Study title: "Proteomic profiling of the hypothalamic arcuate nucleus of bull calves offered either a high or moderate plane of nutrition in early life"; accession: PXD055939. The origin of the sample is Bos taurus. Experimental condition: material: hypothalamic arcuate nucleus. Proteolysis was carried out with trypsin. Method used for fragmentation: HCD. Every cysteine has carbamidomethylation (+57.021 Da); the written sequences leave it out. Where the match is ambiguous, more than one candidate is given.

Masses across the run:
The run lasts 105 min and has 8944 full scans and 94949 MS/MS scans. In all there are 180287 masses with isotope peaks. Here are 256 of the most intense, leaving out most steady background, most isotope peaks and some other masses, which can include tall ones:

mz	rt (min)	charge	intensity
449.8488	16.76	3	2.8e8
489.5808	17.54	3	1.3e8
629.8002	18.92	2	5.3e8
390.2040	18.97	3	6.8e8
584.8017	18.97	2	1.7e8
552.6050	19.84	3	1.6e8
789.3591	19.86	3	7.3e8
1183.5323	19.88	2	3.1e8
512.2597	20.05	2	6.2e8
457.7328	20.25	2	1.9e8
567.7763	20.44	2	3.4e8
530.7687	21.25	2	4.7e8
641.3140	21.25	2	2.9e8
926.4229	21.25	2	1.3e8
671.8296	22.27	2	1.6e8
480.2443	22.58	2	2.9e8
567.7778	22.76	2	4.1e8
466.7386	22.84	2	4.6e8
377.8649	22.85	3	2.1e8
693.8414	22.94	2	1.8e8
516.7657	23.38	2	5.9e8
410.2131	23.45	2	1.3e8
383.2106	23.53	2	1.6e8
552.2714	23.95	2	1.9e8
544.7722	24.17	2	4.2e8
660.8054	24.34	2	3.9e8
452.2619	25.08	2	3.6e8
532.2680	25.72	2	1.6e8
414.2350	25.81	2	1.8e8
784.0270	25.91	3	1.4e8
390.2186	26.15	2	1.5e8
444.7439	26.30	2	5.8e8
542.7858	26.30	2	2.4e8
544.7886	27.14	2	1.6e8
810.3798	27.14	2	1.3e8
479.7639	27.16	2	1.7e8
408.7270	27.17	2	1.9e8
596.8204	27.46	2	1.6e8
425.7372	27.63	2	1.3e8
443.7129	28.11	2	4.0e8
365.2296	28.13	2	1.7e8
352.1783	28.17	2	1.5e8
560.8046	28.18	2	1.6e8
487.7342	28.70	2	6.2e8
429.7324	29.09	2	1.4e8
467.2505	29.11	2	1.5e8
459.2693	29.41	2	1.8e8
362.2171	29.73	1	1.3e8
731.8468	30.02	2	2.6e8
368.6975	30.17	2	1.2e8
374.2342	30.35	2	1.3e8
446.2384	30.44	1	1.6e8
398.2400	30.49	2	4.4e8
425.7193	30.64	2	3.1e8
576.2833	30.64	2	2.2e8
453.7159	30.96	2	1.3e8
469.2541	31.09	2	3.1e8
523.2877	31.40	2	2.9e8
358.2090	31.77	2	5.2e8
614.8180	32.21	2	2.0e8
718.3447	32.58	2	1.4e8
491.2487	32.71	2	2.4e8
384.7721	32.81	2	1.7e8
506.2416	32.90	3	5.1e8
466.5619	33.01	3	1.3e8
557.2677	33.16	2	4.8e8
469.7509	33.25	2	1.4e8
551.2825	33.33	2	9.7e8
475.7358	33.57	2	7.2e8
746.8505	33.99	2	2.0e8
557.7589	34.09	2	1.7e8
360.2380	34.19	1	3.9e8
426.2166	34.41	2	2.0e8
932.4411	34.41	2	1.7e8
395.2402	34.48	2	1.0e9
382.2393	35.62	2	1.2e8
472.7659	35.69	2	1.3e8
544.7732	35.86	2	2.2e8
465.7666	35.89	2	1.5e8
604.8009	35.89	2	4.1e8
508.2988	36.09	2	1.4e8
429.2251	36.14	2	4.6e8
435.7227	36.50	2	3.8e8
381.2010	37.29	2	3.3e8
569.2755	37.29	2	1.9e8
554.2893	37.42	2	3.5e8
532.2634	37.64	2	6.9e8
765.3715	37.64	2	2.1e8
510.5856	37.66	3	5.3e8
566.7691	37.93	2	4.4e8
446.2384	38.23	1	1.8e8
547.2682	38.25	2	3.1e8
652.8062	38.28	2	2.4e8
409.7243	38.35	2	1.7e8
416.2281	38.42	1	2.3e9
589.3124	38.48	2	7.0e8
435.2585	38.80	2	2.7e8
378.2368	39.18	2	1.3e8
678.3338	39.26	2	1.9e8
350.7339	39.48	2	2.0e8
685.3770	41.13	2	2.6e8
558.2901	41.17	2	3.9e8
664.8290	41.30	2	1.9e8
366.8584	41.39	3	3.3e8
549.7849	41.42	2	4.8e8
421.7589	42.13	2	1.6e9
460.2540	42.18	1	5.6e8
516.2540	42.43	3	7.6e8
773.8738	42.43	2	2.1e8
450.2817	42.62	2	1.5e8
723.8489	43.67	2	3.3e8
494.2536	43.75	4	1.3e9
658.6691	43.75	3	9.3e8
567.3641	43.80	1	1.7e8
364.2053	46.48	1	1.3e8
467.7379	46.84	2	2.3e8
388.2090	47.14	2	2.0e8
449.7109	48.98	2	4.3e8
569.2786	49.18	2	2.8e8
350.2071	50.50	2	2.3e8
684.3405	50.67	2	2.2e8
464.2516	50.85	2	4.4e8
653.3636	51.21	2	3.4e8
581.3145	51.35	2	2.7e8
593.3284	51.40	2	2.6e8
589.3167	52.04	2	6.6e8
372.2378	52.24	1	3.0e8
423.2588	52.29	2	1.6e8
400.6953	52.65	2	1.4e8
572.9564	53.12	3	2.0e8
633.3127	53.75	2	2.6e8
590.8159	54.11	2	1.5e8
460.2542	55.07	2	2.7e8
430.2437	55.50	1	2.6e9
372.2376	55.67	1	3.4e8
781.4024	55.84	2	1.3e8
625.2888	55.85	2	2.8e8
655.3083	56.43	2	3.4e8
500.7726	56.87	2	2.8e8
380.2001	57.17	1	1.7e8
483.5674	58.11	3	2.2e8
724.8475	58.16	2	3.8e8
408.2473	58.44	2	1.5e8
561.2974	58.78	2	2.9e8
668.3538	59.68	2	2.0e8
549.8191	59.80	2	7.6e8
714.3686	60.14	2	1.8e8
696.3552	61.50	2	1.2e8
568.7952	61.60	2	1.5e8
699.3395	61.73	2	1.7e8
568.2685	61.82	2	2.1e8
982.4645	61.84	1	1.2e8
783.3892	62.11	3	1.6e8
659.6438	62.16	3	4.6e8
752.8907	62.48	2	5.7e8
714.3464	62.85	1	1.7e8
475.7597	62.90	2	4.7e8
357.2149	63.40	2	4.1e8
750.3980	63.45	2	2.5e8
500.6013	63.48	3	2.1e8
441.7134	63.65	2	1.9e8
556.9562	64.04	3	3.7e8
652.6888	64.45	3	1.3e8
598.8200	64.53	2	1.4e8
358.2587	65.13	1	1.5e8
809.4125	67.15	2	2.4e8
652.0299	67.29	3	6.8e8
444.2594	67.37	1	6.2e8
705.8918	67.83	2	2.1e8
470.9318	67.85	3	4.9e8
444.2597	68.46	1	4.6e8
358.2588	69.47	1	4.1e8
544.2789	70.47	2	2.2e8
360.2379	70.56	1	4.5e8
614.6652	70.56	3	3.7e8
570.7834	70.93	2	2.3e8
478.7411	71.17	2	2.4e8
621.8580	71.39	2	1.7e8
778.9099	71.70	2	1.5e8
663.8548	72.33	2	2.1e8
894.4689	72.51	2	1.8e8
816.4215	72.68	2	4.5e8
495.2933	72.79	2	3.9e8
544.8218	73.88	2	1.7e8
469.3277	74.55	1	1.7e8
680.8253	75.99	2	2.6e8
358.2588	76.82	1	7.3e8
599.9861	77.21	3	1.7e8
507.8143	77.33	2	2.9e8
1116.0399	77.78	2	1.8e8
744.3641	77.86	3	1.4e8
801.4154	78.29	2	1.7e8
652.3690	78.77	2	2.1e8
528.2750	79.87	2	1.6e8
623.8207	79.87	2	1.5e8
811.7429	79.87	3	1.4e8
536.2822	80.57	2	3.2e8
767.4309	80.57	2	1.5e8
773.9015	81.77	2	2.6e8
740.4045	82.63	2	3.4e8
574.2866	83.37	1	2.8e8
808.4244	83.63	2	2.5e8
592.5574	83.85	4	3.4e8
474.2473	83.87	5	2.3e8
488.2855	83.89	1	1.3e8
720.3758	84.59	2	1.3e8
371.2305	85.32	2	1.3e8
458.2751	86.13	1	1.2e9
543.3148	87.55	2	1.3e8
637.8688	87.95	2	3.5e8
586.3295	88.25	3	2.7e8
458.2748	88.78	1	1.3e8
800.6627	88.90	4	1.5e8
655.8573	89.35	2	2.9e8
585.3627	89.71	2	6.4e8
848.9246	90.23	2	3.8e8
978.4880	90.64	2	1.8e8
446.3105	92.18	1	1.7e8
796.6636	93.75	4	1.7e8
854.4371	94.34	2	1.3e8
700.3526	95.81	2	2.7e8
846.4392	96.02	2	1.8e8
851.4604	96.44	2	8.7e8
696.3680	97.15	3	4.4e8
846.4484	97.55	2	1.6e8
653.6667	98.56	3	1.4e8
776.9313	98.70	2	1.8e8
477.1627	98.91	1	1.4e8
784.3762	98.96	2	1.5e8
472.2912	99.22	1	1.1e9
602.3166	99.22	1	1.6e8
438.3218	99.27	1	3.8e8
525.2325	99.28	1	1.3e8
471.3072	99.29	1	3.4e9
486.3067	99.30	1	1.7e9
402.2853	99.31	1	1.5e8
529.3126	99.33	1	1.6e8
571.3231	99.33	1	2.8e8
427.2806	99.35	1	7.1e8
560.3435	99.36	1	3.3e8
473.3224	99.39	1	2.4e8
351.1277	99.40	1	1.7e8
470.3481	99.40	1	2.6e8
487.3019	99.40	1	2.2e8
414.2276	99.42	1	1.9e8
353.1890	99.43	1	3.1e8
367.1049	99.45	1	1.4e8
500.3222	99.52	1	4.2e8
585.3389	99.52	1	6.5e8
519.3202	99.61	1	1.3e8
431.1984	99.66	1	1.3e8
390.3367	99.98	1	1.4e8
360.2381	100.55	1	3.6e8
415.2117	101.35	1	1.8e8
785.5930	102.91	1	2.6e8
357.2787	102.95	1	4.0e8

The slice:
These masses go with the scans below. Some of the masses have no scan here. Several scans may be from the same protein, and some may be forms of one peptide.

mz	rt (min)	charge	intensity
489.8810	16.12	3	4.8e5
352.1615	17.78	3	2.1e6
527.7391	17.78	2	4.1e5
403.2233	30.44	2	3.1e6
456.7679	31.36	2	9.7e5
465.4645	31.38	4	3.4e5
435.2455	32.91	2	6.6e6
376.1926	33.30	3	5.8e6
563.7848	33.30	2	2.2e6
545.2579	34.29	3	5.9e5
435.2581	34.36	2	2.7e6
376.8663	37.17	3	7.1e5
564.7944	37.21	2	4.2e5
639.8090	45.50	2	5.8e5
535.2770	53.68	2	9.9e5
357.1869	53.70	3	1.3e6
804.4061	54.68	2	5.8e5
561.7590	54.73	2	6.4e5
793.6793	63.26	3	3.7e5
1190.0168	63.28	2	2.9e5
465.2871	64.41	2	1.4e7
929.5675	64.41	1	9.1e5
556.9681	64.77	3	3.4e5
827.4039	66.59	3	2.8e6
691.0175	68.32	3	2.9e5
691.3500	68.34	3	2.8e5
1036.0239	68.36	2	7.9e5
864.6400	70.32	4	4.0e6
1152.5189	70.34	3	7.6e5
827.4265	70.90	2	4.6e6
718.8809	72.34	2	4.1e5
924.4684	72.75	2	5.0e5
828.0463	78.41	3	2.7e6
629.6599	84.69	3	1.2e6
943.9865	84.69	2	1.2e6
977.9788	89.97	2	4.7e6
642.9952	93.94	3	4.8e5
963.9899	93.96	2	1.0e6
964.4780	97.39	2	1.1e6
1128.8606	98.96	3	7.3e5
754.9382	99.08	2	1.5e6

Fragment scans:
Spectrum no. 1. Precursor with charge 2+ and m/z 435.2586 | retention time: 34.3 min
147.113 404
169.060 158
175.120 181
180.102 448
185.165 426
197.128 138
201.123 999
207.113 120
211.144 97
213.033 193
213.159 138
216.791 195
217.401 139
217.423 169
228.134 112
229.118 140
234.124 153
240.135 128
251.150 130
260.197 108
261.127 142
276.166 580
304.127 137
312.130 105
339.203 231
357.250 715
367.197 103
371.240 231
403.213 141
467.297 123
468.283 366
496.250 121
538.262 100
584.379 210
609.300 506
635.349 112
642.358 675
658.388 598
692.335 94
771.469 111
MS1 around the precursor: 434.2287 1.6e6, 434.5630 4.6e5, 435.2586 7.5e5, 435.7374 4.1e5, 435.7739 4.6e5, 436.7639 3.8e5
Top hit: EGVVQPLK
Confidence in the match: 99%
Next best: nothing close
From: Fatty acid synthase (FASN, A0ABI0NT64)
Fragment assignments:
| m/z | ion |
|---|---|
| 357.250 | y3 |
| 147.113 | y1 |
| 468.283 | y4-NH3 |
| 339.203 | internal QPL |
| 584.379 | y5 |
| 169.060 | b2-H2O |
| 467.297 | y4-H2O |
| 496.250 | b5-NH3 |
| 260.197 | y2 |
| 367.197 | b4-H2O |

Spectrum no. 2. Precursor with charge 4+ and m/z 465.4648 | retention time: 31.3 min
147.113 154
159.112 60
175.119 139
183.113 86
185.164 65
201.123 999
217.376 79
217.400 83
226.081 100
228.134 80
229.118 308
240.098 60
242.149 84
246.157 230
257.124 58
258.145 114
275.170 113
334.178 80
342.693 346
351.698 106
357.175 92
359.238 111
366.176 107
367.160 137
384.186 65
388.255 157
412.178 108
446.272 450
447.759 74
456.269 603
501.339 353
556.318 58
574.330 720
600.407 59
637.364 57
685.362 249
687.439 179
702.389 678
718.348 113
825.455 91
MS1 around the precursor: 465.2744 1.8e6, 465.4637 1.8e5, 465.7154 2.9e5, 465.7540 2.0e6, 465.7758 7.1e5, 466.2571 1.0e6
Top hit: EHSEREQSMQAELER
Confidence in the match: 60%
Next best: nothing close
From: Scaffold attachment factor B (SAFB, A0AAF6DM79), if the peptide is right
Fragment assignments:
| m/z | ion |
|---|---|
| 175.119 | y1 |

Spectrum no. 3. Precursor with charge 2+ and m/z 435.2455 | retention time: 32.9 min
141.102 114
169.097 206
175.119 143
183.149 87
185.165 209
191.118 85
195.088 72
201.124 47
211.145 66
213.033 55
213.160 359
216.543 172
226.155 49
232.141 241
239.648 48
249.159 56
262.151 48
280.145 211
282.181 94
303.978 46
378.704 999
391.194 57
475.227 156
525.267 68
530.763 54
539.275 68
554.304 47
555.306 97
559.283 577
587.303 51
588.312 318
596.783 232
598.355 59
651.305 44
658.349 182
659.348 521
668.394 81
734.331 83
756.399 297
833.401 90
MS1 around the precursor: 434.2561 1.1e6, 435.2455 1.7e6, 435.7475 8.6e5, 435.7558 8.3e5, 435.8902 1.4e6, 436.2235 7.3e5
Top hit: IPALQDGR
Confidence in the match: 99%
Next best: nothing close
From: Fatty acid synthase (FASN, A0ABI0NT64)
Fragment assignments:
| m/z | ion |
|---|---|
| 378.704 | y7++ |
| 659.348 | y6 |
| 588.312 | y5 |
| 756.399 | y7 |
| 232.141 | y2 |
| 169.097 | internal PA |
| 475.227 | y4 |
| 175.119 | y1 |
| 141.102 | internal PA-CO |
| 282.181 | b3 |
| 183.149 | a2 |
| 525.267 | internal PALQD |
| 211.145 | b2 |

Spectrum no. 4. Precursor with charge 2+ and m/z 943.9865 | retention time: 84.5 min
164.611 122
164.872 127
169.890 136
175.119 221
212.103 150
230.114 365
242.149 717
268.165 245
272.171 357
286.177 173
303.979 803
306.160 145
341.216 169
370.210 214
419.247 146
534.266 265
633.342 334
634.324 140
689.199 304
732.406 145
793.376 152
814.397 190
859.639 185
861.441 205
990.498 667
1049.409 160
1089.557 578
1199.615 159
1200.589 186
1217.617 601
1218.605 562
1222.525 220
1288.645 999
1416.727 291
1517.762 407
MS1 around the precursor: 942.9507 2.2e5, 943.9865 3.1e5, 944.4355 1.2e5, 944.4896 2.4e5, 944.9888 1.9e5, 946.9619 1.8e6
Top hit: LQQTQAQVEEVVDIMR
Confidence in the match: 99%
Next best: nothing close
From: Vesicle-associated membrane protein 1 (VAMP1, Q0V7N0)
Fragment assignments:
| m/z | ion |
|---|---|
| 1288.645 | y11 |
| 242.149 | b2 |
| 990.498 | y8 |
| 1217.617 | y10 |
| 1089.557 | y9 |
| 1517.762 | y13 |
| 230.114 | internal QT |
| 633.342 | y5 |
| 1416.727 | y12 |
| 534.266 | y4 |
| 175.119 | y1 |
| 370.210 | b3 |
| 861.441 | y7 |
| 814.397 | y14-H2O++ |
| 1200.589 | y10-NH3 |
| 1199.615 | y10-H2O |
| 212.103 | internal QT-H2O |
| 419.247 | y3 |
| 732.406 | y6 |
| 306.160 | y2 |

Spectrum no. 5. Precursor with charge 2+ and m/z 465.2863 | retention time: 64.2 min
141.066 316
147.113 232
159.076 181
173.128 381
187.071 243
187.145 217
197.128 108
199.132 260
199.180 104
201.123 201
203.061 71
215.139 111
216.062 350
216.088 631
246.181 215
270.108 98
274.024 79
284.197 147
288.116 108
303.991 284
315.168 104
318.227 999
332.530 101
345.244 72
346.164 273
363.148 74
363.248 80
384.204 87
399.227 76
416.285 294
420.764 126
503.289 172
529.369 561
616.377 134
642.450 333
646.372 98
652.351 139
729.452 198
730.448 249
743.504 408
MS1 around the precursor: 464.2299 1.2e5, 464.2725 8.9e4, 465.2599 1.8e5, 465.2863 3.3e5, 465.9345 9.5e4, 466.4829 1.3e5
Top hit: ADTLLAVVK
Confidence in the match: 99%
Next best: nothing close
From: Scaffold attachment factor B (SAFB, A0AAF6DM79)
Fragment assignments:
| m/z | ion |
|---|---|
| 529.369 | y5 |
| 743.504 | y7 |
| 642.450 | y6 |
| 416.285 | y4 |
| 187.071 | b2 |
| 147.113 | y1 |
| 246.181 | y2 |
| 159.076 | a2 |
| 284.197 | internal LAV |
| 420.764 | y8-H2O++ |
| 288.116 | b3 |
| 270.108 | b3-H2O |
| 363.248 | y7-H2O++ |
| 345.244 | y3 |

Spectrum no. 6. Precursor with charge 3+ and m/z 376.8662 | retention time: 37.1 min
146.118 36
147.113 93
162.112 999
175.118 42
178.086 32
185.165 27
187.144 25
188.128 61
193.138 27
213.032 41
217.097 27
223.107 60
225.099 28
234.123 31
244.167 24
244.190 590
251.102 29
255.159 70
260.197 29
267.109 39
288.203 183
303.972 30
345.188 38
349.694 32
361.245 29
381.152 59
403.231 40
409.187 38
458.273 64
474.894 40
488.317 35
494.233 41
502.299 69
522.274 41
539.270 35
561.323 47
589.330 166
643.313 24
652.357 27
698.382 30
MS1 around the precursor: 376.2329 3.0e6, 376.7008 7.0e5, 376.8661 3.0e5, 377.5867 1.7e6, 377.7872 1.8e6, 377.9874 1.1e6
Top hit: EHNLLLSM(ox)R
Confidence in the match: 90%
Next best: nothing close
From: Fatty acid synthase (FASN, A0ABI0NT64)
Fragment assignments:
| m/z | ion |
|---|---|
| 458.273 | y4-CH4SO |
| 381.152 | b3 |
| 175.118 | y1 |
| 494.233 | b4 |
| 522.274 | y4 |
| 267.109 | b2 |
| 409.187 | y3 |
| 345.188 | y3-CH4SO |

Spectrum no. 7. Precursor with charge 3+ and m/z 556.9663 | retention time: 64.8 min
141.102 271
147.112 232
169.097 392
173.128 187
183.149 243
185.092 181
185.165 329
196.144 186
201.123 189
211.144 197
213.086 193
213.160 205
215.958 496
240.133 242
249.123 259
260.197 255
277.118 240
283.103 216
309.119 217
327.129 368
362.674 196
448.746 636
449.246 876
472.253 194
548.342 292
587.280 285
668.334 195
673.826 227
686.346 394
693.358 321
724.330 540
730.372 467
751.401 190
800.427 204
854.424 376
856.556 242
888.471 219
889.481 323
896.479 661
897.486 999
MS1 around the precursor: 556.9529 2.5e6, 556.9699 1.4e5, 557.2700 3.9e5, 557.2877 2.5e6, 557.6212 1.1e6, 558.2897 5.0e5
Top hit: PAVQQGSLDEDLIRK
Confidence in the match: 35%
Next best: nothing close
From: Ubiquitin-like modifier-activating enzyme 1 (UBA1, A3KMV5), if the peptide is right
Fragment assignments:
| m/z | ion |
|---|---|
| 169.097 | b2 |
| 141.102 | a2 |
| 147.112 | y1 |
| 888.471 | y7 |
| 668.334 | b7 |

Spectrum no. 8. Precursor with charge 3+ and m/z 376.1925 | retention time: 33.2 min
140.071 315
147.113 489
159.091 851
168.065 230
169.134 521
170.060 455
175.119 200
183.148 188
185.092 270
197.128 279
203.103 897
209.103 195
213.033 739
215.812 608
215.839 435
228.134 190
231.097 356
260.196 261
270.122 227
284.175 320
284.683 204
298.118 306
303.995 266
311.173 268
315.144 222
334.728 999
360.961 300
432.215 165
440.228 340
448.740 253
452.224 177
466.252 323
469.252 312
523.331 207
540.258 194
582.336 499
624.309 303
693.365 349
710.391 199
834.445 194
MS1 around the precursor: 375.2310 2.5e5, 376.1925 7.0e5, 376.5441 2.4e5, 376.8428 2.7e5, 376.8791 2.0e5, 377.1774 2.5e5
Top hit: TEWQLNAHK
Confidence in the match: 99%
Next best: nothing close
From: Collagen alpha-1(XII) chain (COL12A1, F1N401)
Fragment assignments:
| m/z | ion |
|---|---|
| 203.103 | a2 |
| 159.091 | imm(W) |
| 582.336 | y5 |
| 147.113 | y1 |
| 231.097 | b2 |
| 693.365 | y6-NH3 |
| 440.228 | y7-NH3++ |
| 284.175 | y2 |
| 469.252 | y4 |
| 448.740 | y7++ |
| 710.391 | y6 |
| 452.224 | y4-NH3 |

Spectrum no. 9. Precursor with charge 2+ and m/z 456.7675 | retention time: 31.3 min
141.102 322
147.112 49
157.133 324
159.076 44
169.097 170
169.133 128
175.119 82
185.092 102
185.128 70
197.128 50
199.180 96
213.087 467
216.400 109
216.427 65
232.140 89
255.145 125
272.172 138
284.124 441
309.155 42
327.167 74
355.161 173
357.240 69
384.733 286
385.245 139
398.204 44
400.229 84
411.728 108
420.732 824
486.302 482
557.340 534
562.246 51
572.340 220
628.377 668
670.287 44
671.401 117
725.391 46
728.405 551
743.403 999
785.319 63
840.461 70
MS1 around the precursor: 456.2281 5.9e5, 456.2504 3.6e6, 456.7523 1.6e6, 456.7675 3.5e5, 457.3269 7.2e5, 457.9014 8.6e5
Top hit: AIGGTLPQR
Confidence in the match: 85%
Next best: AIGGTLQPR, 5%
Two adjacent residues could be the other way round.
From: Fatty acid synthase (FASN, A0ABI0NT64)
Fragment assignments (top candidate):
| m/z | ion |
|---|---|
| 728.405 | y7 |
| 157.133 | a2 |
| 400.229 | y3 |
| 175.119 | y1 |
| 185.128 | b2 |
Apparently also in the isolation window: APDAATLPR (2+), giving b2 169.097, y2 272.172, b3 284.124, b4 355.161, y4 486.302, y5 557.340, y6 628.377, y7 743.403, y8 840.461

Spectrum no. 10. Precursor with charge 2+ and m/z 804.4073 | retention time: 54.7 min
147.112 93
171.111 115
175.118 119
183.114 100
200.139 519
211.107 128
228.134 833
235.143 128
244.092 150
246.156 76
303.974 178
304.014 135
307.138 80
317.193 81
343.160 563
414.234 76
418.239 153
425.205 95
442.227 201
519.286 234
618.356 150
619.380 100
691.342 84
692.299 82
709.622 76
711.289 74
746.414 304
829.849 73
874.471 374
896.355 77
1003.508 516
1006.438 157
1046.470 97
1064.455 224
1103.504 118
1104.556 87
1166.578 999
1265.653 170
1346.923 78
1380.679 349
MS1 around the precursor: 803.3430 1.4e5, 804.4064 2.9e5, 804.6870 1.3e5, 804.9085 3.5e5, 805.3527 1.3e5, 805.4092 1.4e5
Top hit: NLDVYEQQVTTAAR
Confidence in the match: 99%
Next best: nothing close
From: Biotinidase (BTD, A6QQ07)
Fragment assignments:
| m/z | ion |
|---|---|
| 1166.578 | y10 |
| 228.134 | b2 |
| 343.160 | b3 |
| 200.139 | a2 |
| 1003.508 | y9 |
| 874.471 | y8 |
| 1380.679 | y12 |
| 746.414 | y7 |
| 519.286 | y5 |
| 442.227 | b4 |
| 1265.653 | y11 |
| 418.239 | y4 |
| 618.356 | y6 |
| 211.107 | b2-NH3 |
| 175.118 | y1 |
| 425.205 | b4-NH3 |
| 317.193 | y3 |
| 246.156 | y2 |
| 414.234 | a4 |

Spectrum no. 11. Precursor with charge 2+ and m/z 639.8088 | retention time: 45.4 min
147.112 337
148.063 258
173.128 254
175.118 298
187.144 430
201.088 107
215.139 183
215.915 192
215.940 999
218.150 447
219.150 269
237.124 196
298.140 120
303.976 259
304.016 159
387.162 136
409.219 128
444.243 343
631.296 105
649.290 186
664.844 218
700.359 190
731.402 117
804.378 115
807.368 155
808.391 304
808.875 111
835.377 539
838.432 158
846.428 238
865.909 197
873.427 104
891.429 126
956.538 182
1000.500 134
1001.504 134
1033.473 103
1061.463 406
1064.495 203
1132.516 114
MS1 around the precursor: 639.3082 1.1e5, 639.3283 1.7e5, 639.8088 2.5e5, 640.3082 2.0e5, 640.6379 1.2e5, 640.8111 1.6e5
Top hit: RDDVYWPEAK
Confidence in the match: 99%
Next best: nothing close
From: Scaffold attachment factor B (SAFB, A0AAF6DM79)
Fragment assignments:
| m/z | ion |
|---|---|
| 835.377 | b6 |
| 218.150 | y2 |
| 1061.463 | b8 |
| 444.243 | y4 |
| 147.112 | y1 |
| 649.290 | b5 |
| 387.162 | b3 |
| 298.140 | internal PEA |
| 1132.516 | b9 |
| 631.296 | parent-NH3++ |
| 1033.473 | a8 |

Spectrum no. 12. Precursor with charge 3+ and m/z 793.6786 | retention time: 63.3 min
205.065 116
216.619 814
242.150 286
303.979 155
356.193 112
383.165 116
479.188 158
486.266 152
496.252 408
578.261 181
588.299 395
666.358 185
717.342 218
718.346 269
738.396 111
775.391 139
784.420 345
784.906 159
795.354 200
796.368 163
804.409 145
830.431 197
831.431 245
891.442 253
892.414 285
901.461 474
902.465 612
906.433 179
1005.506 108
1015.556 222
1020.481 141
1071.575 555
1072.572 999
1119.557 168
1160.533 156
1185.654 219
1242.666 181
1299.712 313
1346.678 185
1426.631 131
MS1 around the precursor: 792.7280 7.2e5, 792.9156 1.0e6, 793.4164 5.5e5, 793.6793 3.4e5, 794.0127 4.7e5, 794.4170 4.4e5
Top hit: M(ox)GSAYQEGLGADYNLSQVCDGK
Confidence in the match: 90%
Next best: nothing close
From: Fatty acid synthase (FASN, A0ABI0NT64)
Fragment assignments:
| m/z | ion |
|---|---|
| 578.261 | y5 |
| 906.433 | y8 |
| 479.188 | y4 |
| 1020.481 | y9 |
| 1426.631 | y13 |
| 205.065 | b2 |

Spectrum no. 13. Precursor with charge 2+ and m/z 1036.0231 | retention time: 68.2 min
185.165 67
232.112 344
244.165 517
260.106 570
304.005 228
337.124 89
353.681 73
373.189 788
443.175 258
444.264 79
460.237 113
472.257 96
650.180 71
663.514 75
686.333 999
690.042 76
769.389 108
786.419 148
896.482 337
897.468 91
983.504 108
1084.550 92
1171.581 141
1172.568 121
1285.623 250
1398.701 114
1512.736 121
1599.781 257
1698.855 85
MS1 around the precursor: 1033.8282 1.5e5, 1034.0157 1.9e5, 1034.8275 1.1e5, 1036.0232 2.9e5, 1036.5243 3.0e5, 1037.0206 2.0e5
Top hit: CVLVSNLNSTSPIPETDPK
Confidence in the match: 99%
Next best: nothing close
From: Fatty acid synthase (FASN, A0ABI0NT64)
Fragment assignments:
| m/z | ion |
|---|---|
| 686.333 | y6 |
| 373.189 | b3 |
| 260.106 | b2 |
| 244.165 | y2 |
| 232.112 | a2 |
| 443.175 | internal PETD |
| 1599.781 | y15 |
| 1285.623 | y12 |
| 786.419 | b7 |
| 1171.581 | y11 |
| 1398.701 | y13 |
| 460.237 | y4 |
| 983.504 | y9 |
| 769.389 | b7-NH3 |
| 472.257 | b4 |
| 1084.550 | y10 |
| 897.468 | y17-H2O++ |
| 1698.855 | y16 |
| 444.264 | a4 |

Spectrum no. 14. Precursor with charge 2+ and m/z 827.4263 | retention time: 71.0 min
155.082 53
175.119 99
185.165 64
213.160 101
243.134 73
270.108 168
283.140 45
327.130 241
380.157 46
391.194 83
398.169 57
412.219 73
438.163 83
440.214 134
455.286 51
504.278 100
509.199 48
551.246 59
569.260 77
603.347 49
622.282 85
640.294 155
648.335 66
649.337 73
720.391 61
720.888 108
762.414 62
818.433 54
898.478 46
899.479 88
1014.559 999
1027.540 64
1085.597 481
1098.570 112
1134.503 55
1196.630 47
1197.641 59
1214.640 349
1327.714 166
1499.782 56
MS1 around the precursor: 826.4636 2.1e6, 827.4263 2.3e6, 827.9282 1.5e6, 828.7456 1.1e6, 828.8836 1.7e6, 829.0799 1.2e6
Top hit: GPGDLEAPSNLVLSER
Confidence in the match: 99%
Next best: nothing close
From: Collagen alpha-1(XII) chain (COL12A1, F1N401)
Fragment assignments:
| m/z | ion |
|---|---|
| 1014.559 | y9 |
| 1085.597 | y10 |
| 1214.640 | y11 |
| 327.130 | b4 |
| 270.108 | internal PGD |
| 1327.714 | y12 |
| 640.294 | b7 |
| 440.214 | b5 |
| 213.160 | internal LV |
| 504.278 | y4 |
| 175.119 | y1 |
| 622.282 | b7-H2O |
| 391.194 | y3 |
| 569.260 | b6 |
| 412.219 | a5 |
| 243.134 | internal LE |
| 185.165 | internal LV-CO |
| 1197.641 | y11-H2O iso1 |
| 551.246 | b6-H2O |
| 1499.782 | y14 |
| 155.082 | b2 |
| 603.347 | y5 |
| 1196.630 | y11-H2O |

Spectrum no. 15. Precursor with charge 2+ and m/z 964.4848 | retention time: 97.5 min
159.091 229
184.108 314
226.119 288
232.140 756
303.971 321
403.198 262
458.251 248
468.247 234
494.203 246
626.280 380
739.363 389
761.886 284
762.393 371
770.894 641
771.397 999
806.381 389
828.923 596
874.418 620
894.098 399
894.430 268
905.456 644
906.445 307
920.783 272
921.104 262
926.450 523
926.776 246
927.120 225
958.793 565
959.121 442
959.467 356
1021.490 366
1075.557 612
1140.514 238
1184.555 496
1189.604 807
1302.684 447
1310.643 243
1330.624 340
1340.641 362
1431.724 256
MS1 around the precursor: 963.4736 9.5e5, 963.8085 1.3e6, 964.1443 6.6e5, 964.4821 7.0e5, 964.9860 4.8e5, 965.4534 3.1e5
Top hit: VGDPQELNGIVQ(deam)ALCGTR
Confidence in the match: 35%
Next best: nothing close
From: Fatty acid synthase (FASN, A0ABI0NT64), if the peptide is right
Fragment assignments:
| m/z | ion |
|---|---|
| 771.397 | y14-H2O++ |
| 1189.604 | y11 |
| 905.456 | y8 |
| 1075.557 | y10 |
| 828.923 | y15++ |
| 1302.684 | y12 |
| 806.381 | y7 |
| 739.363 | b7 |
| 626.280 | b6 |
| 906.445 | y17-NH3++ |
| 1431.724 | y13 |
| 468.247 | internal PQEL |

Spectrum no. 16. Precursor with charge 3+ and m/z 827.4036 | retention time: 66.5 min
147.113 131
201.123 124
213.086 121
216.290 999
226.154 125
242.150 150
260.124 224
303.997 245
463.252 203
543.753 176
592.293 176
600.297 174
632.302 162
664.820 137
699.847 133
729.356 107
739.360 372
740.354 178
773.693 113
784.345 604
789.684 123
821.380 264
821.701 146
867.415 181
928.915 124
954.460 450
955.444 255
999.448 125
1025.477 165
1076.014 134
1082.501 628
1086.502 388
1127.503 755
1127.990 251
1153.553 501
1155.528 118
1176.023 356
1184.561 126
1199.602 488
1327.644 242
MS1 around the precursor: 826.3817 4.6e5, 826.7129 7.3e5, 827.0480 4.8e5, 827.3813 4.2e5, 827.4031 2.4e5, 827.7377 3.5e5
Top hit: LSELDDRADALQAGASQFESSAAK
Confidence in the match: 99%
Next best: nothing close
From: Vesicle-associated membrane protein 1 (VAMP1, Q0V7N0)
Fragment assignments:
| m/z | ion |
|---|---|
| 1082.501 | y11 |
| 1153.553 | y12 |
| 1199.602 | b11 |
| 954.460 | y9 |
| 1086.502 | b10 |
| 739.360 | y7 |
| 1327.644 | b12 |
| 463.252 | y5 |
| 867.415 | y8 |
| 543.753 | b10++ |
| 592.293 | y6 |
| 600.297 | b11++ |
| 1025.477 | y10 |
| 632.302 | y13-H2O++ |
| 242.150 | internal LQ |
| 1076.014 | y21++ |
| 699.847 | b13++ |
| 147.113 | y1 |
| 201.123 | b2 |

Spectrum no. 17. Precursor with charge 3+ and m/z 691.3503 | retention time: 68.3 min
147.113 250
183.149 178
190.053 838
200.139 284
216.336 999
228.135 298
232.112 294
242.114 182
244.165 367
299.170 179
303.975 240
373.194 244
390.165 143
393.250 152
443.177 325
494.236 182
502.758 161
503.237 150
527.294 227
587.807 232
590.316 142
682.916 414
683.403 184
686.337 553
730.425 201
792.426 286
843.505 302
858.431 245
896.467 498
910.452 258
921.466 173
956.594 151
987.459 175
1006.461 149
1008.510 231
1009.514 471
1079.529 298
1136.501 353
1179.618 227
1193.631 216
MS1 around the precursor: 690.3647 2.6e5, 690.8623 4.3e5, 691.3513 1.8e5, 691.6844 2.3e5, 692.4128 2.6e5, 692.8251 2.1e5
Top hit: CVLVSNLNSTSPIPETDPK at M+1
Confidence in the match: 75%
Next best: nothing close
From: Fatty acid synthase (FASN, A0ABI0NT64), if the peptide is right
Fragment assignments:
| m/z | ion |
|---|---|
| 686.337 | y6 |
| 896.467 | y8 |
| 244.165 | y2 |
| 232.112 | a2 |
| 147.113 | y1 |
| 373.194 | b3 |

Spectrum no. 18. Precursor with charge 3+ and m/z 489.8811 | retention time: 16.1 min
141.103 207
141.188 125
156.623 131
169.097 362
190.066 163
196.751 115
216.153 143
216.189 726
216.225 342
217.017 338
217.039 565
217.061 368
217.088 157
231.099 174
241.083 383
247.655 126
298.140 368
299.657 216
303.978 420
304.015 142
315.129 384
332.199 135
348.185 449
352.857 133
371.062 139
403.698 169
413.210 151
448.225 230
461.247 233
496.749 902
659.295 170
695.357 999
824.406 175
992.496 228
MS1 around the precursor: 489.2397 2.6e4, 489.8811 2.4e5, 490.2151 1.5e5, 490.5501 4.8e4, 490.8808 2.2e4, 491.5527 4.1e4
Top hit: EEGCPAEPHQASR
Confidence in the match: 99%
Next best: nothing close
From: Biotinidase (BTD, A6QQ07)
Fragment assignments:
| m/z | ion |
|---|---|
| 695.357 | y6 |
| 496.749 | y9++ |
| 348.185 | y6++ |
| 241.083 | b2-H2O |
| 298.140 | internal PAE |
| 169.097 | internal PA |
| 461.247 | y4 |
| 448.225 | y8++ |
| 992.496 | y9 |
| 299.657 | y5++ |
| 141.103 | internal PA-CO |
| 824.406 | y7 |
| 231.099 | a2 |
| 403.698 | y7-H2O++ |

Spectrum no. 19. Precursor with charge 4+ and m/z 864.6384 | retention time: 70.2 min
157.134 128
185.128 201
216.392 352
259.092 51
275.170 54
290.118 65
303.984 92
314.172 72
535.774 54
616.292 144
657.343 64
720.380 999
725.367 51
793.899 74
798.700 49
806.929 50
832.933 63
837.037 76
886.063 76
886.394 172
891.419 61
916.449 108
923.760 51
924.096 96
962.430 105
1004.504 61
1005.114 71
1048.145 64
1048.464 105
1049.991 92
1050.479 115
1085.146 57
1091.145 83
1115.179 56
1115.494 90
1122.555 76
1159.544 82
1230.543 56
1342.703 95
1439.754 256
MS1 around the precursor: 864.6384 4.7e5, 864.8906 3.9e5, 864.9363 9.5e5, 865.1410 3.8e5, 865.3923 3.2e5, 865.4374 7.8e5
Top hit: LAEEEDLFDSAHPEEGDLDLANESTAHAQSSK
Confidence in the match: 90%
Next best: nothing close
From: Scaffold attachment factor B (SAFB, A0AAF6DM79)
Fragment assignments:
| m/z | ion |
|---|---|
| 185.128 | b2 |
| 886.394 | y25+++ iso1 |
| 157.134 | a2 |
| 916.449 | y9 |
| 924.096 | y26+++ iso1 |
| 1049.991 | y20++ |
| 1091.145 | y30+++ |
| 1159.544 | y11 |
| 837.037 | y24+++ |
| 886.063 | y25+++ |
| 314.172 | b3 |
| 1005.114 | y28+++ |
| 1048.145 | y29+++ |
| 657.343 | y6 |
| 923.760 | y26+++ |
| 798.700 | y23+++ |
Apparently also in the isolation window: AAM(ox)PPQIIQFPEDQK (2+), giving y2 275.170, b3 290.118, y5 616.292, b7 725.367, y7 891.419, y8 1004.504, y11 1342.703, y12 1439.754

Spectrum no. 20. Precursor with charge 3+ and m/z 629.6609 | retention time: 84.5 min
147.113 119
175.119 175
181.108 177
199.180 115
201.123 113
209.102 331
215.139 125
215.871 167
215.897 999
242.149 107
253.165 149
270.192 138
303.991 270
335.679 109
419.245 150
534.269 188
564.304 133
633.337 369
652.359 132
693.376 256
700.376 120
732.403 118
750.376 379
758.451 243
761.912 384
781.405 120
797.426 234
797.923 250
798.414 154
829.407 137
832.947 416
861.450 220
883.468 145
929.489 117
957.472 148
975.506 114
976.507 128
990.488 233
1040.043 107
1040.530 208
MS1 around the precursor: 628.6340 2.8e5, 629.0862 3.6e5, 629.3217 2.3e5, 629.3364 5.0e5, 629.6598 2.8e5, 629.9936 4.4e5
Same neutral mass as scan 4, in a different charge state and at about the same time. The peaks in common include that scan's b2, y1, y3, y4, y5, y6, y7 and y8.
Top hit: LQQTQAQVEEVVDIMR
Confidence in the match: 99%
Next best: nothing close
From: Vesicle-associated membrane protein 1 (VAMP1, Q0V7N0)
Fragment assignments:
| m/z | ion |
|---|---|
| 750.376 | y13-H2O++ |
| 633.337 | y5 |
| 990.488 | y8 |
| 861.450 | y7 |
| 534.269 | y4 |
| 175.119 | y1 |
| 798.414 | b7 |
| 419.245 | y3 |
| 732.403 | y6 |
| 242.149 | b2 |

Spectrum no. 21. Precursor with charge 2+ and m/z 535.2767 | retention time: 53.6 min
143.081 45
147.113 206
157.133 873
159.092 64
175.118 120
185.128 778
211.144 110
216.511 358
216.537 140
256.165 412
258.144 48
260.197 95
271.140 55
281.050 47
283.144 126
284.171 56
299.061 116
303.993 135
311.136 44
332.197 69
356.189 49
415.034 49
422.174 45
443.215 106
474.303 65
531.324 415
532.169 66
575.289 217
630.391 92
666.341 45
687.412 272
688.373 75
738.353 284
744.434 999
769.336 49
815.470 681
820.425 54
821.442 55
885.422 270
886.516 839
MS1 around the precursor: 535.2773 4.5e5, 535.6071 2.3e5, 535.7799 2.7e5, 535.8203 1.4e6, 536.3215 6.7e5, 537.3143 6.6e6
Top hit: ALFYGSFHK
Confidence in the match: 99%
Next best: nothing close
From: Collagen alpha-1(XII) chain (COL12A1, F1N401)
Fragment assignments:
| m/z | ion |
|---|---|
| 157.133 | a2 |
| 185.128 | b2 |
| 738.353 | y6 |
| 885.422 | y7 |
| 575.289 | y5 |
| 147.113 | y1 |
| 443.215 | y7++ |
| 332.197 | b3 |
| 284.171 | y2 |

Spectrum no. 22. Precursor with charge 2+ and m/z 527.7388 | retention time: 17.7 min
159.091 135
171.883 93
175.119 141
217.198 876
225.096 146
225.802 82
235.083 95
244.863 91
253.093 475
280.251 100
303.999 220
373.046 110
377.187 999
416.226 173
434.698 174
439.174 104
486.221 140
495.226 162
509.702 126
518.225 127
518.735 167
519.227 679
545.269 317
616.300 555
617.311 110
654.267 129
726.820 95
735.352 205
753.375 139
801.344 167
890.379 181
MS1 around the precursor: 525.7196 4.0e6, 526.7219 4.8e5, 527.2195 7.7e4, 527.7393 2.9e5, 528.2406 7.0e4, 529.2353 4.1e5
Top hit: WDHAEGSPR
Confidence in the match: 99%
Next best: nothing close
From: Collagen alpha-1(XII) chain (COL12A1, F1N401)
Fragment assignments:
| m/z | ion |
|---|---|
| 377.187 | y7++ |
| 519.227 | parent-NH3++ |
| 253.093 | internal DH |
| 545.269 | y5 |
| 735.352 | y7-H2O |
| 434.698 | y8++ |
| 416.226 | y4 |
| 518.735 | parent-H2O++ |
| 175.119 | y1 |
| 159.091 | imm(W) |
| 439.174 | b3 |

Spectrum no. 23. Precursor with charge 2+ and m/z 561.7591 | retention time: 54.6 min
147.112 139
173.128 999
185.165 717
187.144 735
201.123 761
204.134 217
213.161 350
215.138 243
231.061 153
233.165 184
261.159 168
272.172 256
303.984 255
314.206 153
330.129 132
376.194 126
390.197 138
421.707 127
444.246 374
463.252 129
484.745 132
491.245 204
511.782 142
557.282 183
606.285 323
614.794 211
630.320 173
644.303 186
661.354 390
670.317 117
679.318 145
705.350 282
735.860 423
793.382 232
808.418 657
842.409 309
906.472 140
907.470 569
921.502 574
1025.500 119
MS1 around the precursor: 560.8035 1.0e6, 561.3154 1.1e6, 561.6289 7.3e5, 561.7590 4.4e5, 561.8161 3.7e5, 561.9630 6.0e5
Compared with scan 11, the neutral mass is about 156.10 Da lighter. Shared peaks include that scan's y1 and y4. Moved by the same mass: that scan's b3 to 231.061 (b2 here).
Top hit: DDVYWPEAK
Confidence in the match: 99%
Next best: nothing close
From: Scaffold attachment factor B (SAFB, A0AAF6DM79)
Fragment assignments:
| m/z | ion |
|---|---|
| 201.123 | y2-NH3 |
| 444.246 | y4 |
| 793.382 | y6 |
| 630.320 | y5 |
| 231.061 | b2 |
| 147.112 | y1 |
| 330.129 | b3 |
Apparently also in the isolation window: TVIFVATGEGK (2+), giving y2 204.134, b3 314.206, y4 390.197, y5 491.245, y7 661.354, y8 808.418, y9 921.502

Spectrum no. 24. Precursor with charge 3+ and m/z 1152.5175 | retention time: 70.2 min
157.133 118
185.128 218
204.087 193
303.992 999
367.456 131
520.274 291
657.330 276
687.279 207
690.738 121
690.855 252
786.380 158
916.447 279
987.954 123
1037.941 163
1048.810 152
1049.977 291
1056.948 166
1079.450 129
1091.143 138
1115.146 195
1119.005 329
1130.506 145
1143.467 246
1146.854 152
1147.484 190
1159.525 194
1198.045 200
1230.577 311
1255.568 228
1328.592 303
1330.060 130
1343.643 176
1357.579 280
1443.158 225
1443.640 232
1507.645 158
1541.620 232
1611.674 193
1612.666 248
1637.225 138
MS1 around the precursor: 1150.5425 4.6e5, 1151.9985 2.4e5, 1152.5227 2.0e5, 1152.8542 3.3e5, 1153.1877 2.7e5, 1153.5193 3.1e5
Same neutral mass as scan 19, in a different charge state and at about the same time. Recurring here: that scan's b2, y6, y9, y11, y20++ and y30+++.
Top hit: LAEEEDLFDSAHPEEGDLDLANESTAHAQSSK
Confidence in the match: 90%
Next best: nothing close
From: Scaffold attachment factor B (SAFB, A0AAF6DM79)
Fragment assignments:
| m/z | ion |
|---|---|
| 1230.577 | y12 |
| 1328.592 | y25++ |
| 1049.977 | y20++ |
| 520.274 | y5 |
| 1357.579 | b12 |
| 916.447 | y9 |
| 657.330 | y6 |
| 185.128 | b2 |
| 687.279 | b6 |
| 1159.525 | y11 |
| 1611.674 | b30++ |
| 1343.643 | y13 |
| 1056.948 | b19++ |
| 786.380 | y15++ |
| 1146.854 | parent-NH3+++ |
| 1091.143 | y30+++ |
| 157.133 | a2 |

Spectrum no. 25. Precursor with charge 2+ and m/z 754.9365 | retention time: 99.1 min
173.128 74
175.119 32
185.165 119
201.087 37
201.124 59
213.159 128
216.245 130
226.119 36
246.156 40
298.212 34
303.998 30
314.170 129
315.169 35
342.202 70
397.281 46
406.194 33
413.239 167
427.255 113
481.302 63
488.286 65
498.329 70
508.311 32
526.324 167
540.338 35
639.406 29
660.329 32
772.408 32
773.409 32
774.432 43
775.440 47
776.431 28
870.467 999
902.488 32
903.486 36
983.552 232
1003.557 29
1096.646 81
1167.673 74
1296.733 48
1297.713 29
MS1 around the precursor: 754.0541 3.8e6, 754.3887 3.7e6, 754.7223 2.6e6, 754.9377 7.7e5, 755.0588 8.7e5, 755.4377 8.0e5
Top hit: VLEALLPLGDLEAR
Confidence in the match: 99%
Next best: nothing close
From: Fatty acid synthase (FASN, A0ABI0NT64)
Fragment assignments:
| m/z | ion |
|---|---|
| 870.467 | y8 |
| 983.552 | y9 |
| 526.324 | b5 |
| 413.239 | b4 |
| 314.170 | internal LEA |
| 213.159 | b2 |
| 185.165 | a2 |
| 427.255 | internal LEAL |
| 1096.646 | y10 |
| 1167.673 | y11 |
| 342.202 | b3 |
| 498.329 | a5 |
| 488.286 | y4 |
| 246.156 | y2 |
| 201.087 | internal EA |
| 298.212 | internal ALL |
| 773.409 | y7 |
| 175.119 | y1 |
| 660.329 | y6 |
| 508.311 | b5-H2O |
| 639.406 | b6 |

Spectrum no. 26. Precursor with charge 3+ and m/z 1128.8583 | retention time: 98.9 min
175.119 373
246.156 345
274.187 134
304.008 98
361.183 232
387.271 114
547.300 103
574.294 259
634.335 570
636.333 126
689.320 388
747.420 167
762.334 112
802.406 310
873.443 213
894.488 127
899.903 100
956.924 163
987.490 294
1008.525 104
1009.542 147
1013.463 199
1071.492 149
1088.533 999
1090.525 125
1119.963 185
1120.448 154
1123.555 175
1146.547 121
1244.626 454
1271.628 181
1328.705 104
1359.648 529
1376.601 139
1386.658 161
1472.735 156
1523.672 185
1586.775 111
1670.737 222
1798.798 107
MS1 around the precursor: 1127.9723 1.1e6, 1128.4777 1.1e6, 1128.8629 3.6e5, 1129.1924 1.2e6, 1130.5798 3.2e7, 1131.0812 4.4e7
Top hit: VGPDTERIYDDDFFQNLDGVTNALDNVDAR
Confidence in the match: 99%
Next best: nothing close
From: Ubiquitin-like modifier-activating enzyme 1 (UBA1, A3KMV5)
Fragment assignments:
| m/z | ion |
|---|---|
| 1088.533 | y10 |
| 1359.648 | y13 |
| 1244.626 | y12 |
| 689.320 | y6 |
| 175.119 | y1 |
| 246.156 | y2 |
| 802.406 | y7 |
| 987.490 | y9 |
| 574.294 | y5 |
| 361.183 | y3 |
| 1670.737 | b14 |
| 873.443 | y8 |
| 1013.463 | b17++ |
| 1523.672 | b13 |
| 956.924 | b16++ |
| 1472.735 | y14 |
| 1376.601 | b12 |
| 1146.547 | b10 |
| 762.334 | b13++ |
| 1586.775 | y15 |
| 1798.798 | b15 |
| 899.903 | b15++ |
Apparently also in the isolation window: YSDEGGNM(ox)DFDNFISCLVR (2+), giving y2 274.187, y3 387.271, y4 547.300, y5 634.335, y6 747.420, y7 894.488, y8 1008.525, y9 1123.555

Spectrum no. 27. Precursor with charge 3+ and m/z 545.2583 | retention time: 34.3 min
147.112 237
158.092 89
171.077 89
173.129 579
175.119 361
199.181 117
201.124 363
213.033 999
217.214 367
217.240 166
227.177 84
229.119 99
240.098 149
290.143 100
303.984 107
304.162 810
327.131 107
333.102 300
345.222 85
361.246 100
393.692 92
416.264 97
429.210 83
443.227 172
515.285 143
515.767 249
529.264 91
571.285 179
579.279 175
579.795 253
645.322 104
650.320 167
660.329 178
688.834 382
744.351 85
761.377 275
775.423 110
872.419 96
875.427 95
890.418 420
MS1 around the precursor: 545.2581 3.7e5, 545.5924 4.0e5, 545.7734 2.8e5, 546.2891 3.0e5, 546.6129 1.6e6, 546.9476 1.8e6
Top hit: EQSMQAELERQER
Confidence in the match: 99%
Next best: nothing close
From: Scaffold attachment factor B (SAFB, A0AAF6DM79)
Fragment assignments:
| m/z | ion |
|---|---|
| 304.162 | y2 |
| 688.834 | y11++ |
| 175.119 | y1 |
| 579.795 | y9++ |
| 515.767 | y8++ |
| 240.098 | b2-H2O |
| 327.131 | b3-H2O |
| 645.322 | y10++ |
| 158.092 | y1-NH3 |
| 744.351 | y12-NH3++ |

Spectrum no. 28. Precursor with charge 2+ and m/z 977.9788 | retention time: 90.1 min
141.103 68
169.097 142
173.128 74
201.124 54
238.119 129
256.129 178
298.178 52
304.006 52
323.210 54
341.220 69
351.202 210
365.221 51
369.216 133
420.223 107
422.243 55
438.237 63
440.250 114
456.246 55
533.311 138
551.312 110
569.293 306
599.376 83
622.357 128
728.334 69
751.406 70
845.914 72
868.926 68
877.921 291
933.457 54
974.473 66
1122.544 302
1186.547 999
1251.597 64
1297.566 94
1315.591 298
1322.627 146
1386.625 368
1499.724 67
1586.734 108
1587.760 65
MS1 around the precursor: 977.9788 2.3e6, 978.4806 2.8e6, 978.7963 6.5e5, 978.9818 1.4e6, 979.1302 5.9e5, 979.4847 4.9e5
Top hit: SLPASLAEPDFVM(ox)TDFAK
Confidence in the match: 99%
Next best: nothing close
From: Ubiquitin-like modifier-activating enzyme 1 (UBA1, A3KMV5)
Fragment assignments:
| m/z | ion |
|---|---|
| 1186.547 | y10 |
| 1386.625 | y12 |
| 569.293 | internal PASLAE |
| 1122.544 | y10-CH4SO |
| 1315.591 | y11 |
| 877.921 | y16++ |
| 351.202 | b4-H2O |
| 256.129 | internal PAS |
| 1322.627 | y12-CH4SO |
| 169.097 | internal PA |
| 369.216 | b4 |
| 238.119 | internal PAS-H2O |
| 622.357 | b7-H2O |
| 440.250 | internal PASLA |
| 551.312 | b6-H2O |
| 1586.734 | y14 |
| 1297.566 | y11-H2O |
| 173.128 | a2 |
| 751.406 | b8-H2O |
| 341.220 | a4 |
| 728.334 | y6 |
| 868.926 | y16-H2O++ |
| 141.103 | internal PA-CO |
| 1499.724 | y13 |
| 974.473 | y8 |
| 1251.597 | y11-CH4SO |
| 438.237 | b5-H2O |
| 456.246 | b5 |
| 201.124 | b2 |
| 298.178 | b3 |
| 365.221 | y3 |

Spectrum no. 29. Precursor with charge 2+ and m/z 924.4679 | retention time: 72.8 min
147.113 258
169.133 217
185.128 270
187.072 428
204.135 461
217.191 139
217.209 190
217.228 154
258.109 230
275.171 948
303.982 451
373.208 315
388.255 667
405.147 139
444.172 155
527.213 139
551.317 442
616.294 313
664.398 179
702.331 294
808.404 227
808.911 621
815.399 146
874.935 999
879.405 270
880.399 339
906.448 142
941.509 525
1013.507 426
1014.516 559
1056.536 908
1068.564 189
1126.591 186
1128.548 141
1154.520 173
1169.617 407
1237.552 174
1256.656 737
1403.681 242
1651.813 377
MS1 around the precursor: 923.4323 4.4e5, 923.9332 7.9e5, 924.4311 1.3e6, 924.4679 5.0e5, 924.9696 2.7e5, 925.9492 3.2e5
Top hit: VPPDIEEPLLEPENEK
Confidence in the match: 90%
Next best: nothing close
From: a variant or close relative of Scaffold attachment factor B (SAFB, A0AAF6DM79)
Fragment assignments:
| m/z | ion |
|---|---|
| 874.935 | y15++ |
| 1651.813 | y14 |
| 616.294 | y5 |
| 147.113 | y1 |
| 169.133 | a2 |
| 1068.564 | y9 |
Apparently also in the isolation window: GEADAM(ox)SLDGGYLYIAGK (2+), giving b2 187.072, y2 204.135, b3 258.109, y3 275.171, y4 388.255, b5 444.172, y5 551.317, y9 941.509, y10 1056.536, y11 1169.617, y12 1256.656

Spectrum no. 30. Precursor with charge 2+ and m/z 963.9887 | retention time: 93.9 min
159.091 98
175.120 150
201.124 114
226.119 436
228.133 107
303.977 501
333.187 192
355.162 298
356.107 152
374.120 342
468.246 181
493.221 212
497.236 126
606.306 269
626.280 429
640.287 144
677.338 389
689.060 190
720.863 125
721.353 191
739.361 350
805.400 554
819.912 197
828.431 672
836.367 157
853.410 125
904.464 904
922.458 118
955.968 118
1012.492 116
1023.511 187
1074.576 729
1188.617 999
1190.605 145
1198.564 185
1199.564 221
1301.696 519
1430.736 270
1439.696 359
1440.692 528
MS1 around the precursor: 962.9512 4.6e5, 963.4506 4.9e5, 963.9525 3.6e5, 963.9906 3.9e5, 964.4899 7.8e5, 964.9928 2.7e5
Top hit: VGDPQELNGIVQALCGTR
Confidence in the match: 99%
Next best: nothing close
From: Fatty acid synthase (FASN, A0ABI0NT64)
Fragment assignments:
| m/z | ion |
|---|---|
| 1188.617 | y11 |
| 904.464 | y8 |
| 1074.576 | y10 |
| 828.431 | y15++ |
| 805.400 | y7 |
| 1301.696 | y12 |
| 226.119 | internal PQ |
| 626.280 | b6 |
| 677.338 | y6 |
| 739.361 | b7 |
| 355.162 | internal PQE |
| 1430.736 | y13 |
| 606.306 | y5 |
| 493.221 | y4 |
| 819.912 | y15-NH3++ |
| 333.187 | y3 |
| 721.353 | b7-H2O |
| 1023.511 | b10 |
| 468.246 | internal PQEL |
| 836.367 | b8-NH3 |
| 175.120 | y1 |
| 497.236 | b5 |
| 853.410 | b8 |
| 228.133 | internal LN |

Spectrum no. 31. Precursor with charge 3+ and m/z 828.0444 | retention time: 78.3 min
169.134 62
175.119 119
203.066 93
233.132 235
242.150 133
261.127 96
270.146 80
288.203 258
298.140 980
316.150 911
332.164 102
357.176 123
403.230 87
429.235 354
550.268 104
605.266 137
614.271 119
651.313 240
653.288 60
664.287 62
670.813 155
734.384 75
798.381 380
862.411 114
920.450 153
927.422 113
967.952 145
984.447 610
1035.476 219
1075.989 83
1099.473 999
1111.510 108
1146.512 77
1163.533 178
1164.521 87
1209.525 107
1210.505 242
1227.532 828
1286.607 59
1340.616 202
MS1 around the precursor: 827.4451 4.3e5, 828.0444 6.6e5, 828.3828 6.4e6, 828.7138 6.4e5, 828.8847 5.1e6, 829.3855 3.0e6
Top hit: M(ox)IATDPDDIHAYNVADFDSLSR
Confidence in the match: 60%
Next best: nothing close
From: Collagen alpha-1(XII) chain (COL12A1, F1N401), if the peptide is right
Fragment assignments:
| m/z | ion |
|---|---|
| 233.132 | a2 |
| 1340.616 | y12-NH3 |
| 670.813 | y12-NH3++ |
| 967.952 | y17++ |
| 175.119 | y1 |
| 1111.510 | y20++ |
| 332.164 | b3 |
| 261.127 | b2 |
| 1075.989 | y19++ |
| 1286.607 | y11 |
Apparently also in the isolation window: DSLLQDGEFTM(ox)DLR (2+), giving b2 203.066, y2 288.203, b3 316.150, y3 403.230, b4 429.235, y4 550.268, y5 651.313, y6 798.381, y7 927.422, y8 984.447, y9 1099.473, y10 1227.532

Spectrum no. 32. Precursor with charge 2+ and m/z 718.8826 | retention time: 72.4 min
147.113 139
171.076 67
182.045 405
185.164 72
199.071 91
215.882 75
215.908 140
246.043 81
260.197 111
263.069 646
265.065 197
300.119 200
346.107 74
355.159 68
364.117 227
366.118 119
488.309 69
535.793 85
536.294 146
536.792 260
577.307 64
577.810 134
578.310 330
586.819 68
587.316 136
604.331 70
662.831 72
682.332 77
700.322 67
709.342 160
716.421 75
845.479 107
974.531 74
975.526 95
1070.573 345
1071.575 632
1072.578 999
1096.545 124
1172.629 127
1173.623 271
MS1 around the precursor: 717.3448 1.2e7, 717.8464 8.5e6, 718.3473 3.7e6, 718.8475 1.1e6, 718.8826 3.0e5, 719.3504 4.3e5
Top hit: VLQSDLVMNVYR
Confidence in the match: 60%
Next best: nothing close
From: Fatty acid synthase (FASN, A0ABI0NT64), if the peptide is right
Fragment assignments:
| m/z | ion |
|---|---|
| 1096.545 | y9 |
| 682.332 | y5 |
| 185.164 | a2 |
Apparently also in the isolation window: DM(ox)TPEQLDDILK (2+), giving y1 147.113, y2 260.197, b2 263.069, b3 364.117, y4 488.309, y6 716.421, y9 1070.573

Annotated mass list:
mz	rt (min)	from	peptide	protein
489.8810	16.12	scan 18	EEGCPAEPHQASR	BTD
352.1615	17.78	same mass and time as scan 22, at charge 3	WDHAEGSPR	COL12A1
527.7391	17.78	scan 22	WDHAEGSPR	COL12A1
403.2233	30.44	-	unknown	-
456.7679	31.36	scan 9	AIGGTLPQR	FASN
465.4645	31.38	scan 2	EHSEREQSMQAELER (uncertain)	SAFB, if the peptide is right
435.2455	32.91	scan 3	IPALQDGR	FASN
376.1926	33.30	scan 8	TEWQLNAHK	COL12A1
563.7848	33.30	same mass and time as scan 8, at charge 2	TEWQLNAHK	COL12A1
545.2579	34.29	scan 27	EQSMQAELERQER	SAFB
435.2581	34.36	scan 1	EGVVQPLK	FASN
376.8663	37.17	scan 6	EHNLLLSM(ox)R	FASN
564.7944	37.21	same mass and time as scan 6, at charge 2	EHNLLLSM(ox)R	FASN
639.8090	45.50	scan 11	RDDVYWPEAK	SAFB
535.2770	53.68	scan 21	ALFYGSFHK	COL12A1
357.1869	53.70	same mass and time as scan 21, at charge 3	ALFYGSFHK	COL12A1
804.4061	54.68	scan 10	NLDVYEQQVTTAAR	BTD
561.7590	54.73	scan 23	DDVYWPEAK	SAFB
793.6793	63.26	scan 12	M(ox)GSAYQEGLGADYNLSQVCDGK	FASN
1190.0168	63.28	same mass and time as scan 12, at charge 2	M(ox)GSAYQEGLGADYNLSQVCDGK	FASN
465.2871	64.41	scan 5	ADTLLAVVK	SAFB
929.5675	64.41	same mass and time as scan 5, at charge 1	ADTLLAVVK	SAFB
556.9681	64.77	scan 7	PAVQQGSLDEDLIRK (only a guess)	UBA1, if the peptide is right
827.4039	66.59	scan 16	LSELDDRADALQAGASQFESSAAK	VAMP1
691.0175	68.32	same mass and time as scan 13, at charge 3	CVLVSNLNSTSPIPETDPK	FASN
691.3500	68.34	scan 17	CVLVSNLNSTSPIPETDPK at M+1 (uncertain)	FASN, if the peptide is right
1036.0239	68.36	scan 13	CVLVSNLNSTSPIPETDPK	FASN
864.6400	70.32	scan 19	LAEEEDLFDSAHPEEGDLDLANESTAHAQSSK	SAFB
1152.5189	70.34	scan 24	LAEEEDLFDSAHPEEGDLDLANESTAHAQSSK	SAFB
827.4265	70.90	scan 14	GPGDLEAPSNLVLSER	COL12A1
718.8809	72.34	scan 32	VLQSDLVMNVYR (uncertain)	FASN, if the peptide is right
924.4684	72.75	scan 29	VPPDIEEPLLEPENEK	a variant or close relative of SAFB
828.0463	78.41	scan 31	M(ox)IATDPDDIHAYNVADFDSLSR (uncertain)	COL12A1, if the peptide is right
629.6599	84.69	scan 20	LQQTQAQVEEVVDIMR	VAMP1
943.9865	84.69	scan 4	LQQTQAQVEEVVDIMR	VAMP1
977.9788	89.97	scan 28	SLPASLAEPDFVM(ox)TDFAK	UBA1
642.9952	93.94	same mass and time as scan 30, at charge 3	VGDPQELNGIVQALCGTR	FASN
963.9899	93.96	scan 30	VGDPQELNGIVQALCGTR	FASN
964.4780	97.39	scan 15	VGDPQELNGIVQ(deam)ALCGTR (only a guess)	FASN, if the peptide is right
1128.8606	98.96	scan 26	VGPDTERIYDDDFFQNLDGVTNALDNVDAR	UBA1
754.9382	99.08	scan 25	VLEALLPLGDLEAR	FASN

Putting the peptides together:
- Scans 1, 3, 6, 9, 12, 13, 25 and 30: 8 peptides of Fatty acid synthase (FASN, A0ABI0NT64). These scans cover residues 310-327, 377-384, 1486-1504, 1835-1842, 2094-2102, 2184-2192, 2398-2411 and 2465-2486 of its 2526 residues. Scans 15, 17 and 32 may belong here too.
- Scans 4, 16 and 20: 2 peptides of Vesicle-associated membrane protein 1 (VAMP1, Q0V7N0). These scans cover residues 34-49 and 62-85 of its 118 residues.
- Scans 5, 11, 19, 23, 24, 27 and 29: 6 peptides of Scaffold attachment factor B (SAFB, A0AAF6DM79) or of its close relatives. Scan 2 may belong here too.
- Scans 8, 14, 21 and 22: 4 peptides of Collagen alpha-1(XII) chain (COL12A1, F1N401). These scans cover residues 1249-1257, 1381-1396, 1866-1874 and 2644-2652 of its 3065 residues. Scan 31 may belong here too.
- Scans 10 and 18: 2 peptides of Biotinidase (BTD, A6QQ07). These scans cover residues 27-39 and 71-84 of its 525 residues.
- Scans 26 and 28: 2 peptides of Ubiquitin-like modifier-activating enzyme 1 (UBA1, A3KMV5). These scans cover residues 305-322 and 552-581 of its 1058 residues. Scan 7 may belong here too.